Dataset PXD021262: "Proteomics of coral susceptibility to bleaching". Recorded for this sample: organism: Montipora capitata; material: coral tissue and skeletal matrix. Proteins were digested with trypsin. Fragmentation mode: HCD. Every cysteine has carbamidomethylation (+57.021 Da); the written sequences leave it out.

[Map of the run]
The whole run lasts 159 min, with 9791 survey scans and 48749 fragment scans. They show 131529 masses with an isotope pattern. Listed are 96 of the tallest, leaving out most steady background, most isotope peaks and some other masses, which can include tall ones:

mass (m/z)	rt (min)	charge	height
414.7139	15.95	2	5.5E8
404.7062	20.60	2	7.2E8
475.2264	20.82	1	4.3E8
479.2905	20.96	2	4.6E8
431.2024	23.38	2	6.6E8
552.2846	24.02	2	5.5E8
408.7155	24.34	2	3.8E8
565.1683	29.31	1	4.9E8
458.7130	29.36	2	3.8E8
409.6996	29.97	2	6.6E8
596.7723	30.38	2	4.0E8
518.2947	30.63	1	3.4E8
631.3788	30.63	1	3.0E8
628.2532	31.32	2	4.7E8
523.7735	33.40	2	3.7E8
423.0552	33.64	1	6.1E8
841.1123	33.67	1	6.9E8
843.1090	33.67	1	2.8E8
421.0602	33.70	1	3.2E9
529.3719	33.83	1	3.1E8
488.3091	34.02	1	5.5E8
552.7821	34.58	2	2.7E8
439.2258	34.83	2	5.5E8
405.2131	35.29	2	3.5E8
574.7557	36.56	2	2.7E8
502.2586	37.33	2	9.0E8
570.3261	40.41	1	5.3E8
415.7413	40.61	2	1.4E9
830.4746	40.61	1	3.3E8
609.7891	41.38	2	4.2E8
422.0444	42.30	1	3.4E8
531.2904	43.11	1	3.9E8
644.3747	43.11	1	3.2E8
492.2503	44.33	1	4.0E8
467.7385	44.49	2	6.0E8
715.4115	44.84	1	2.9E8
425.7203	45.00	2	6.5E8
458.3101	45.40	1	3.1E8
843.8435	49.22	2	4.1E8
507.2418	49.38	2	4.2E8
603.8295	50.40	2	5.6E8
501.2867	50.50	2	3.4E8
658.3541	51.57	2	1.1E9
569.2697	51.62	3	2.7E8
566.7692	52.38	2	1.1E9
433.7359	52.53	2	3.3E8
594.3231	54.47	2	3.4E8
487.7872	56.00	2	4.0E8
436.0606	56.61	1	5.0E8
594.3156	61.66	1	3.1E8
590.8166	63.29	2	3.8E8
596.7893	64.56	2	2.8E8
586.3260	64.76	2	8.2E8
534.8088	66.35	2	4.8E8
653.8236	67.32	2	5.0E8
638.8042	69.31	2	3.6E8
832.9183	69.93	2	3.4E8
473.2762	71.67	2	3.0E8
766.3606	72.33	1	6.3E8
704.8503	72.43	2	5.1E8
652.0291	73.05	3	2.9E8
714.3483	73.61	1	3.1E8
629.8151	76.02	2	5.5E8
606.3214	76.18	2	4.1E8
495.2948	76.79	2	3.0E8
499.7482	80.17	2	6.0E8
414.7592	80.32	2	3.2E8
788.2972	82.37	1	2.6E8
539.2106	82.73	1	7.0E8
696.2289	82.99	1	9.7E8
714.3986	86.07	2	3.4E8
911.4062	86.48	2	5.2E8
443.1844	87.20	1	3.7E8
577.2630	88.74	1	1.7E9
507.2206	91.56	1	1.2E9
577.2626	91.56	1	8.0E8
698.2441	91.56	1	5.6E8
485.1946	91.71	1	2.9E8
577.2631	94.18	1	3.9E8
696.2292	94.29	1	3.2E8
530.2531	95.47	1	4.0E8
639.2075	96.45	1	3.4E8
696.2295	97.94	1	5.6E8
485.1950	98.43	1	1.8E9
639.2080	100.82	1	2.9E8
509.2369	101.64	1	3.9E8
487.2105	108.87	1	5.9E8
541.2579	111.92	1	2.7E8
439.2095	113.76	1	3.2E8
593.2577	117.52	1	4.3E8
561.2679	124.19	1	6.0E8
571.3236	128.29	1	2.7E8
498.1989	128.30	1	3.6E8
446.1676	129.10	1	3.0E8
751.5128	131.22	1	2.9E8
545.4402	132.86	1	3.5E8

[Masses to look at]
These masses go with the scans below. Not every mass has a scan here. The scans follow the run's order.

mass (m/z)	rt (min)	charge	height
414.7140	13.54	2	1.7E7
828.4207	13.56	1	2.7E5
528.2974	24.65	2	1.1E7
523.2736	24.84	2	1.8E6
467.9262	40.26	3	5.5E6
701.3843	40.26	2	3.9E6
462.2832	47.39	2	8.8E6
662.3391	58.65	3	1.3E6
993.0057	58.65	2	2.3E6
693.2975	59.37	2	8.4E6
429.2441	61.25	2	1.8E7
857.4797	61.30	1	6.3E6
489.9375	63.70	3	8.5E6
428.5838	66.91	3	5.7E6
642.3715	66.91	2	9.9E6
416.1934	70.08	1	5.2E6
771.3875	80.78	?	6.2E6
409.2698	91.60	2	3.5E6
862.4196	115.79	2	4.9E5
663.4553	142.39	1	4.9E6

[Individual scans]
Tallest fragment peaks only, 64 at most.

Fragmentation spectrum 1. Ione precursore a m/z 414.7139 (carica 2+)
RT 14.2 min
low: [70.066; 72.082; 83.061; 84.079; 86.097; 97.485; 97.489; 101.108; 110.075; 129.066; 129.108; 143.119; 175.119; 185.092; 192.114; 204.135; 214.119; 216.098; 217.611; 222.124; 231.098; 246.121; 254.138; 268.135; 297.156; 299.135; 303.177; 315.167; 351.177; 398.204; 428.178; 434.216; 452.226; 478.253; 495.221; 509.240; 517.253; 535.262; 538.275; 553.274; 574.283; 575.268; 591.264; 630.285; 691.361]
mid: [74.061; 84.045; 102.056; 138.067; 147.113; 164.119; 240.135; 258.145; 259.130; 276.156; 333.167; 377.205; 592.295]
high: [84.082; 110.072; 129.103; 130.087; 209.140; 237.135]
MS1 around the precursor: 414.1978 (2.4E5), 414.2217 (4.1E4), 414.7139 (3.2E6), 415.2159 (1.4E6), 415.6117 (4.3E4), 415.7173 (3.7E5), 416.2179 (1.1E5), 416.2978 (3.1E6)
Likeliest peptide: HVNTTEK (99%)
Assigned peaks:
- Imm-H, 110.072
- a2, 209.140
- y1-H2O, 129.103
- Imm-K-NH3, 84.082
- b2, 237.135
- y1-NH3, 130.087
- y1, 147.113
- Imm-E, 102.056
- y2-H2O, 258.145
- b3-H2O, 333.167
- Imm-T, 74.061
- y5, 592.295
- y2-NH3, 259.130
- Imm-E-H2O, 84.045
- y2, 276.156
- y3, 377.205
- y6, 691.361
- b5-H2O, 535.262
- internal NT, 216.098
- b3, 351.177
- b4-H2O, 434.216
- b4, 452.226
- y4, 478.253
- Imm-V, 72.082
- internal VNT, 315.167
- y5-NH3, 575.268
- b4-H2O^2, 217.611
- Imm-K, 101.108
- b5, 553.274
- internal VN, 214.119
- b5-H2O^2, 268.135
- internal TE, 231.098
- internal VNT-H2O, 297.156
- y5-H2O, 574.283

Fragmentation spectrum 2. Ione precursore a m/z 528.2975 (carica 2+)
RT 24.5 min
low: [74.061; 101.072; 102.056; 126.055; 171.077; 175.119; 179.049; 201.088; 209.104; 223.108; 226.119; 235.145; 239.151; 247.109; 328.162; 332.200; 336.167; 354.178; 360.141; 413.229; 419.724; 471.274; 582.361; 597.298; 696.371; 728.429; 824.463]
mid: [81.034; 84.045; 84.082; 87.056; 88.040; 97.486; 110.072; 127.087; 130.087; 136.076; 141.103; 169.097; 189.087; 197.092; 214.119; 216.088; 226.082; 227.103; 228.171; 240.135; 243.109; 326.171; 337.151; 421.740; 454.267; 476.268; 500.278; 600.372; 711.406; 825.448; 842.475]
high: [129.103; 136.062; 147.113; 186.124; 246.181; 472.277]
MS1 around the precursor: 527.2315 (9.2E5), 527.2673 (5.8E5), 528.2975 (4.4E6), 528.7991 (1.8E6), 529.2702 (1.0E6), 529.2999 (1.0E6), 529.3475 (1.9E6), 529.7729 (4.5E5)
Likeliest peptide: NVNQKPEVK (99%)
Assigned peaks:
- a2, 186.124
- y4, 472.277
- y1-H2O, 129.103
- y1, 147.113
- y2, 246.181
- Imm-K-NH3, 84.082
- y7, 842.475
- b2, 214.119
- y1-NH3, 130.087
- internal NQ, 243.109
- a1, 87.056
- internal PE, 227.103
- internal PEV, 326.171
- y5, 600.372
- y7^2, 421.740
- y4-H2O, 454.267
- y7-NH3, 825.448
- Imm-E-H2O, 84.045
- y2-H2O, 228.171
- b2-NH3, 197.092
- y6-NH3, 711.406
- y8^2, 471.274
- Imm-Q, 101.072
- b3, 328.162
- y6, 728.429
- Imm-E, 102.056
- y5-H2O, 582.361
- y7-NH3^2, 413.229
- y7-H2O, 824.463

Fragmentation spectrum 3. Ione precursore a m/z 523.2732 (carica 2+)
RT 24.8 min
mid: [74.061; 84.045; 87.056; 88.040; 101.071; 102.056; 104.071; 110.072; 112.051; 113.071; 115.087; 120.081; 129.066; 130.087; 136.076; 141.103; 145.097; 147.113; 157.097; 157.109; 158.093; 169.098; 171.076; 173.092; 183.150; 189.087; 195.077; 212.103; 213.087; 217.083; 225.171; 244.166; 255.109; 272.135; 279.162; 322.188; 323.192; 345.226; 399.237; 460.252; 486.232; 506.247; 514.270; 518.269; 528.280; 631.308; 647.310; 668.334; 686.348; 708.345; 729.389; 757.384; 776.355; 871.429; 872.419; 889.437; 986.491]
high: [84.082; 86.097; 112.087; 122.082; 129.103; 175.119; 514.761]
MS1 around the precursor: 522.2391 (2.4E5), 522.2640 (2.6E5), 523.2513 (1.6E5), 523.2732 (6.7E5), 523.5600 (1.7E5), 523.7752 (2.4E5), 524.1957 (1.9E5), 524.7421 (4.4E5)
Likeliest peptide: RIEEGTANR (99%)
Assigned peaks:
- y1, 175.119
- precursor-NH3^2, 514.761
- Imm-L/I, 86.097
- Imm-R-NH3, 112.087
- y8, 889.437
- y1-NH3, 158.093
- Imm-T, 74.061
- b7, 757.384
- Imm-E-H2O, 84.045
- y2-NH3, 272.135
- y5, 518.269
- Imm-E, 102.056
- y1-H2O, 157.109
- y7, 776.355
- b8, 871.429
- Imm-N, 87.056
- y6, 647.310
- precursor-H2O^2, 514.270
- b4, 528.280
- b3, 399.237
- b6, 686.348
- y8-NH3, 872.419
- a7, 729.389
- b6-H2O, 668.334

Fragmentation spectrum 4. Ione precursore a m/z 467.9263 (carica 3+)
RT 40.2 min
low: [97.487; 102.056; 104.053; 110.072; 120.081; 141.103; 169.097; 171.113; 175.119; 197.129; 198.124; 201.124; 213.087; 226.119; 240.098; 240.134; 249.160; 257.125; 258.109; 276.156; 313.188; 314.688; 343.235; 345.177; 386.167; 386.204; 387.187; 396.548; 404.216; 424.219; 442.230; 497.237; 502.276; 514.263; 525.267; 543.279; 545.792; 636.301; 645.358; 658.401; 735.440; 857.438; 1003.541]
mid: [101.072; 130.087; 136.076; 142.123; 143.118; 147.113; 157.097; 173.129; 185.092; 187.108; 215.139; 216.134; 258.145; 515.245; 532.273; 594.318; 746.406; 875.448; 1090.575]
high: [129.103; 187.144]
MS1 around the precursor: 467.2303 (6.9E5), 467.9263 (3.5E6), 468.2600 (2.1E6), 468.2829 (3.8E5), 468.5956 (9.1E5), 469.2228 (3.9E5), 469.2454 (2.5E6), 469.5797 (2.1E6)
Likeliest peptide: TLPSKETIQQEK (99%)
Assigned peaks:
- a2, 187.144
- y1-H2O, 129.103
- Imm-Q, 101.072
- b2, 215.139
- y7, 875.448
- y1, 147.113
- y6, 746.406
- internal SK, 216.134
- y1-NH3, 130.087
- internal PS-CO, 157.097
- y4-NH3, 515.245
- y2-H2O, 258.145
- internal PS, 185.092
- y4, 532.273
- y10^2, 594.318
- y9, 1090.575
- y4-H2O, 514.263
- y3-NH3, 387.187
- Imm-E, 102.056
- y5, 645.358
- y8, 1003.541
- y3, 404.216
- y7-H2O, 857.438
- y2, 276.156
- internal PSK, 313.188
- y3-H2O, 386.204
- y9^2, 545.792
- y8^2, 502.276
- internal QE-H2O, 240.098
- internal SK-H2O, 198.124
- internal PSKE, 442.230
- internal QQ, 257.125
- b2-H2O, 197.129
- internal SKE, 345.177
- internal QE, 258.109
- internal QQE, 386.167
- internal PSKET, 543.279
- y10^3, 396.548

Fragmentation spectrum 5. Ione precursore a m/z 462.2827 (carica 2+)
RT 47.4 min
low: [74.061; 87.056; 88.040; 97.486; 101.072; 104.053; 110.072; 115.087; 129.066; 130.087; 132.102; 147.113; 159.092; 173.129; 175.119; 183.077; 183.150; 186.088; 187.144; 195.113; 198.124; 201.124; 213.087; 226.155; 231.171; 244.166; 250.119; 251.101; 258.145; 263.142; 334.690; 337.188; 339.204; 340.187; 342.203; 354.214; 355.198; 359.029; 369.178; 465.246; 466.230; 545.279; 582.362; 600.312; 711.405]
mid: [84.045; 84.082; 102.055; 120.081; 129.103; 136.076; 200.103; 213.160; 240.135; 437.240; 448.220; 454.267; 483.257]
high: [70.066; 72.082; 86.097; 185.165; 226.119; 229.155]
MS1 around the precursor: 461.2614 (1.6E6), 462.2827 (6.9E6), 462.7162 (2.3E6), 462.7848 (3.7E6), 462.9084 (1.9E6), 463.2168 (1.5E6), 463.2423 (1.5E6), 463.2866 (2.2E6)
Likeliest peptide: LVEKPQPI (95%)
Assigned peaks:
- Imm-L/I, 86.097
- a2, 185.165
- y2, 229.155
- Imm-P, 70.066
- internal PQ, 226.119
- Imm-V, 72.082
- Imm-K-NH3, 84.082
- b2, 213.160
- y4, 454.267
- y4-NH3, 437.240
- internal EK-H2O, 240.135
- Imm-E-H2O, 84.045
- internal EKPQ, 483.257
- Imm-E, 102.055
- y6, 711.405
- Imm-Q, 101.072
- internal EK, 258.145
- internal PQ-CO, 198.124
- y5, 582.362
- internal KPQ, 354.214
- internal KP, 226.155
- y1, 132.102
- internal EKP, 355.198
- internal EKP-H2O, 337.188
- b3, 342.203
- y3-NH3, 340.187
- b6-H2O^2, 339.204

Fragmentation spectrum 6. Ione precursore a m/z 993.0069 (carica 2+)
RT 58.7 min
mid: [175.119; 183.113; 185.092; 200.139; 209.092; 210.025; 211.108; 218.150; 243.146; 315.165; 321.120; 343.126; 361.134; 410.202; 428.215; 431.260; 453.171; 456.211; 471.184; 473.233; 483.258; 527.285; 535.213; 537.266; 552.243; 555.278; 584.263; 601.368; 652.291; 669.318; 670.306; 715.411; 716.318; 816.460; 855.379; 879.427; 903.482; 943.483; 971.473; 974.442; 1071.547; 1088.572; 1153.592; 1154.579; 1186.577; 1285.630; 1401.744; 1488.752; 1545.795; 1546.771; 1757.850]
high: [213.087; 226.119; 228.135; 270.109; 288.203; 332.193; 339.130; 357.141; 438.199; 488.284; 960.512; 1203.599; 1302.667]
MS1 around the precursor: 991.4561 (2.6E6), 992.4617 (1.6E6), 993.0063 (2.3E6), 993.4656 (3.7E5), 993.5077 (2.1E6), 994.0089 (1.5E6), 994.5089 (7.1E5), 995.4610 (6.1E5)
Likeliest peptide: INPDGSVVDQGSTNLGVNKA (99%)
Assigned peaks:
- y12, 1203.599
- y13, 1302.667
- internal PDG, 270.109
- y5, 488.284
- internal PDGS, 357.141
- y10, 960.512
- internal PD, 213.087
- b2, 228.135
- y3, 332.193
- internal PDGSV, 456.211
- y11-NH3, 1071.547
- internal NK, 243.146
- y11, 1088.572
- internal PDGSVV, 555.278
- y6, 601.368
- y2, 218.150
- y16, 1545.795
- y7, 715.411
- internal PD-CO, 185.092
- b2-NH3, 211.108
- y12-NH3, 1186.577
- y8, 816.460
- y14, 1401.744
- a2, 200.139
- b6, 584.263
- y4, 431.260
- y10-NH3, 943.483
- y13-NH3, 1285.630
- y3-NH3, 315.165

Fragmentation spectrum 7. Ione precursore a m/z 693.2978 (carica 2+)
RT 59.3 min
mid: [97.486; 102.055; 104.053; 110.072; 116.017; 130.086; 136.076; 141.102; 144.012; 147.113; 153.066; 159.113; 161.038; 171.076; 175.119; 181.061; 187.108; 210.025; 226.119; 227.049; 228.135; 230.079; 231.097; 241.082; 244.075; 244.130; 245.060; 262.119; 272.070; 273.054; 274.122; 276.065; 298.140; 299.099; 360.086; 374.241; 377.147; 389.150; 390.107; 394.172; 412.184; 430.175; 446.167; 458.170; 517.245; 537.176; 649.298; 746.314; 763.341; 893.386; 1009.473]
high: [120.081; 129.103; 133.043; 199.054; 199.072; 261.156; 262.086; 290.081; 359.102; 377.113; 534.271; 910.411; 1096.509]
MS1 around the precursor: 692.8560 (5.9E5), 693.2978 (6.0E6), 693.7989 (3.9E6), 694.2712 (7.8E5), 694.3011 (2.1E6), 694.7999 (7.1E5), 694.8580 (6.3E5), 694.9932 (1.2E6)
Likeliest peptide: CESVFNDCLNK (99%)
Assigned peaks:
- a2, 262.086
- a1, 133.043
- b2, 290.081
- b3-H2O, 359.102
- b3, 377.113
- y7, 910.411
- y1-H2O, 129.103
- y9, 1096.509
- y2, 261.156
- y4, 534.271
- Imm-F, 120.081
- y6, 763.341
- internal FND, 377.147
- y5, 649.298
- y1, 147.113
- y3, 374.241
- internal SV-CO, 159.113
- Imm-E, 102.055
- y1-NH3, 130.086
- internal NDC, 390.107
- b4-H2O, 458.170
- internal DCL, 389.150
- y8, 1009.473
- internal FNDC, 537.176
- internal DC, 276.065
- internal FN, 262.119
- b2-H2O, 272.070
- internal SV, 187.108
- y2-NH3, 244.130
- y6-NH3, 746.314
- internal CL, 274.122
- internal ND, 230.079
- y7-NH3, 893.386
- y4-NH3, 517.245
- internal LN, 228.135

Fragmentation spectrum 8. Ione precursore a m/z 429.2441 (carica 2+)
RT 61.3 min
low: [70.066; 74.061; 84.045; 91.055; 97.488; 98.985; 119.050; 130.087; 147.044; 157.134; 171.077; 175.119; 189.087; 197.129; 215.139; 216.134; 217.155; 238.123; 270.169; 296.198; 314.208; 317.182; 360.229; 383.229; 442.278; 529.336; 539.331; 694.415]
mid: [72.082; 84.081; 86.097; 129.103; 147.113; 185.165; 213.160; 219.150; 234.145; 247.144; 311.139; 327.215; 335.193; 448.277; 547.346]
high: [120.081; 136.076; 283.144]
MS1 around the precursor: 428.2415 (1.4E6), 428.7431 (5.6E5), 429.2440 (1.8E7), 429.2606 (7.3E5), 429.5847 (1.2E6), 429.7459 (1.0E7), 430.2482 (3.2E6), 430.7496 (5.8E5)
Likeliest peptide: YFVLTSK (99%)
Assigned peaks:
- Imm-Y, 136.076
- Imm-F, 120.081
- a2, 283.144
- y3, 335.193
- y2, 234.145
- Imm-L/I, 86.097
- y5, 547.346
- y1-H2O, 129.103
- y4, 448.277
- y1, 147.113
- Imm-V, 72.082
- internal VL, 213.160
- internal FV, 247.144
- b2, 311.139
- Imm-K-NH3, 84.081
- internal VL-CO, 185.165
- internal FV-CO, 219.150
- y2-H2O, 216.134
- y1-NH3, 130.087
- y6, 694.415
- internal LT, 215.139
- y3-H2O, 317.182
- internal FVL, 360.229
- y5-H2O, 529.336
- internal VLT, 314.208
- internal LT-H2O, 197.129
- Imm-T, 74.061
- internal VLT-H2O, 296.198
- internal TS-H2O, 171.077
- internal TS, 189.087

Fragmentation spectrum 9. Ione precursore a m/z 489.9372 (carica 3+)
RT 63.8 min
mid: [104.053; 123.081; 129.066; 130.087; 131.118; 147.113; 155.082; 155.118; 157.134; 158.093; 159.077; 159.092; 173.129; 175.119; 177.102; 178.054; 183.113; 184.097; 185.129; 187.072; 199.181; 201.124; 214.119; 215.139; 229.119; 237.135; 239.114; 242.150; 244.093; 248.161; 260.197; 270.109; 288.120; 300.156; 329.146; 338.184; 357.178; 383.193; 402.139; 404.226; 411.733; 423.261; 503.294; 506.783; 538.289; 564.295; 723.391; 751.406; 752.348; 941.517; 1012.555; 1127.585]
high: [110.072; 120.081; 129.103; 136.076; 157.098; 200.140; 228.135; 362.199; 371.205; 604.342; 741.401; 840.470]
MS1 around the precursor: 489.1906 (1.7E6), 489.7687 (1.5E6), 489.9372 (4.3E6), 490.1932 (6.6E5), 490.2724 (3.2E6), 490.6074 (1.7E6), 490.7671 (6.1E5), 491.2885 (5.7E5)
Likeliest peptide: VGALDATVHTVTAGR (99%)
Assigned peaks:
- y7, 741.401
- a2, 129.103
- b2, 157.098
- y6, 604.342
- Imm-H, 110.072
- a3, 200.140
- b3, 228.135
- y7-H2O^2, 362.199
- y7^2, 371.205
- y8, 840.470
- internal TV-H2O, 183.113
- y5, 503.294
- y9, 941.517
- y1, 175.119
- internal AL-CO, 157.134
- internal LD, 229.119
- y11, 1127.585
- y4, 404.226
- internal TV, 201.124
- internal DAT-H2O, 270.109
- y10, 1012.555
- internal ALD, 300.156
- y7-H2O, 723.391
- internal DAT, 288.120
- y11^2, 564.295
- y10^2, 506.783
- internal GA, 129.066
- internal GAL, 242.150
- internal AL, 185.129
- internal DA, 187.072
- internal DA-CO, 159.077
- internal HT, 239.114
- y8-H2O^2, 411.733
- y1-NH3, 158.093
- internal GALD, 357.178
- internal TV-CO, 173.129
- internal VH, 237.135
- internal TVH, 338.184

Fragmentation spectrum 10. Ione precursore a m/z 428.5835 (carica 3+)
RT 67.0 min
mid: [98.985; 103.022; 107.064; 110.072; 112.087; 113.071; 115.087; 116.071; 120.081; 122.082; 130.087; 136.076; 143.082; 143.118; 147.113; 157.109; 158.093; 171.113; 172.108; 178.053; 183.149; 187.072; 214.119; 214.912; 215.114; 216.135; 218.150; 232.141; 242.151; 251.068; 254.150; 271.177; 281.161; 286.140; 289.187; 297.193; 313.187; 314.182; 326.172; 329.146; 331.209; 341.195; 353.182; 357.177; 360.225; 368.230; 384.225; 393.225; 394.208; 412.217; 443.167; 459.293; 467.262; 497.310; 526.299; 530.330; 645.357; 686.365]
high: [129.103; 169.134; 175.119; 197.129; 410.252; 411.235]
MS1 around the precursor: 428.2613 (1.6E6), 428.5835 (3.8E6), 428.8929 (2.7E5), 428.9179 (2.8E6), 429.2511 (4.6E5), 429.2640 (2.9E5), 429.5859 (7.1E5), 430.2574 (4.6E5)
Likeliest peptide: SKVNPLDAVAAAK (99%)
Assigned peaks:
- b4-H2O, 411.235
- y1-H2O, 129.103
- y7, 645.357
- y4, 360.225
- y3-H2O, 271.177
- b4-NH3, 412.217
- b5, 526.299
- y2, 218.150
- y1, 147.113
- internal DAV, 286.140
- y3, 289.187
- internal DAVA, 357.177
- y5, 459.293
- y1-NH3, 130.087
- y6, 530.330
- b3-H2O, 297.193
- internal PLD, 326.172
- internal AVA, 242.151
- b2, 216.135
- internal AVAA, 313.187
- internal AAA, 214.119

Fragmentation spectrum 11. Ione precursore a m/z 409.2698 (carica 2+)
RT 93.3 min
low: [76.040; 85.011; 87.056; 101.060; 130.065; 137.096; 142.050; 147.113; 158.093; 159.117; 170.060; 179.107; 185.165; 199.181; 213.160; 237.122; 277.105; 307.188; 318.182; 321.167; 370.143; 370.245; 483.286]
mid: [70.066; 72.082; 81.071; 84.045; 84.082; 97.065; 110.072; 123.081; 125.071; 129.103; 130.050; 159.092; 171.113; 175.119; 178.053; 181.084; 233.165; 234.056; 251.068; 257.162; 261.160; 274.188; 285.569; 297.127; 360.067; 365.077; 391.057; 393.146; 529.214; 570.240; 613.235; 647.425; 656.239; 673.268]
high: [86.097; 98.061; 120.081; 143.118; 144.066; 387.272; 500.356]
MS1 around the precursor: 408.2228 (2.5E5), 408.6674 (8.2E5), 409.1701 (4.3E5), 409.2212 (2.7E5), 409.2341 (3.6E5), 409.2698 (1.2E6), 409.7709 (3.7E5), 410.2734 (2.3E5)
Likeliest peptide: GLFLIVR (25%); alternatively GIFLLVR (25%); alternatively GLFLLVR (25%)
I/L variants: identical fragment masses.
Assigned peaks (first sequence):
- Imm-F, 120.081
- Imm-L/I, 86.097
- a2, 143.118
- y3, 387.272
- y4, 500.356
- y1, 175.119
- internal LF-CO, 233.165
- y5, 647.425
- b2, 171.113
- Imm-V, 72.082
- y2, 274.188
- internal LF, 261.160
- y2-NH3, 257.162
- y3-NH3, 370.245
- internal IV-CO, 185.165
- b3, 318.182
- y1-NH3, 158.093
- internal IV, 213.160

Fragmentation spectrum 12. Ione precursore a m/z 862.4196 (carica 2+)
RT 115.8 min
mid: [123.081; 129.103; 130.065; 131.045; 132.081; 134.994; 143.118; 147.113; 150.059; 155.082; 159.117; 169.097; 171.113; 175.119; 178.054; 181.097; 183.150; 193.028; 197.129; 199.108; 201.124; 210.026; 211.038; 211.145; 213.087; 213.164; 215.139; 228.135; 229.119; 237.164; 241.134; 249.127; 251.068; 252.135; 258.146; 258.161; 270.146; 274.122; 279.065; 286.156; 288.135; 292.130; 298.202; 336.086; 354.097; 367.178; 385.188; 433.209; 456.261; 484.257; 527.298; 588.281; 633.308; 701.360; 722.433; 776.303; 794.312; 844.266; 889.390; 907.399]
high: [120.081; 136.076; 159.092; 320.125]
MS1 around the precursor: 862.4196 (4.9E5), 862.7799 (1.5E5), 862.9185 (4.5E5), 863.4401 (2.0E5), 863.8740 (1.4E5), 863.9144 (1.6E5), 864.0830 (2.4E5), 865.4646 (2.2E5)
Likeliest peptide: unknown

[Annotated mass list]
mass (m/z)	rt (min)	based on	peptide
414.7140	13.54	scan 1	HVNTTEK
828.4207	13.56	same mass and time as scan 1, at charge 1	HVNTTEK
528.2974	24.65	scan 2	NVNQKPEVK
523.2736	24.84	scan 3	RIEEGTANR
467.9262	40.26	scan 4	TLPSKETIQQEK
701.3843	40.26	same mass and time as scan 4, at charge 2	TLPSKETIQQEK
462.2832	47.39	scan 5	LVEKPQPI
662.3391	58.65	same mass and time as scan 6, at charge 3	INPDGSVVDQGSTNLGVNKA
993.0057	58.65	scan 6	INPDGSVVDQGSTNLGVNKA
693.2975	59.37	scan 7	CESVFNDCLNK
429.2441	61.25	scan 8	YFVLTSK
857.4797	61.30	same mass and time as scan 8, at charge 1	YFVLTSK
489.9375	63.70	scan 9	VGALDATVHTVTAGR
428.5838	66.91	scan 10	SKVNPLDAVAAAK
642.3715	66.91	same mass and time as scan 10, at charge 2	SKVNPLDAVAAAK
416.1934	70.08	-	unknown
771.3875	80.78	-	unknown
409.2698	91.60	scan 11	GLFLIVR (only a guess)
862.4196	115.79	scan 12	unknown
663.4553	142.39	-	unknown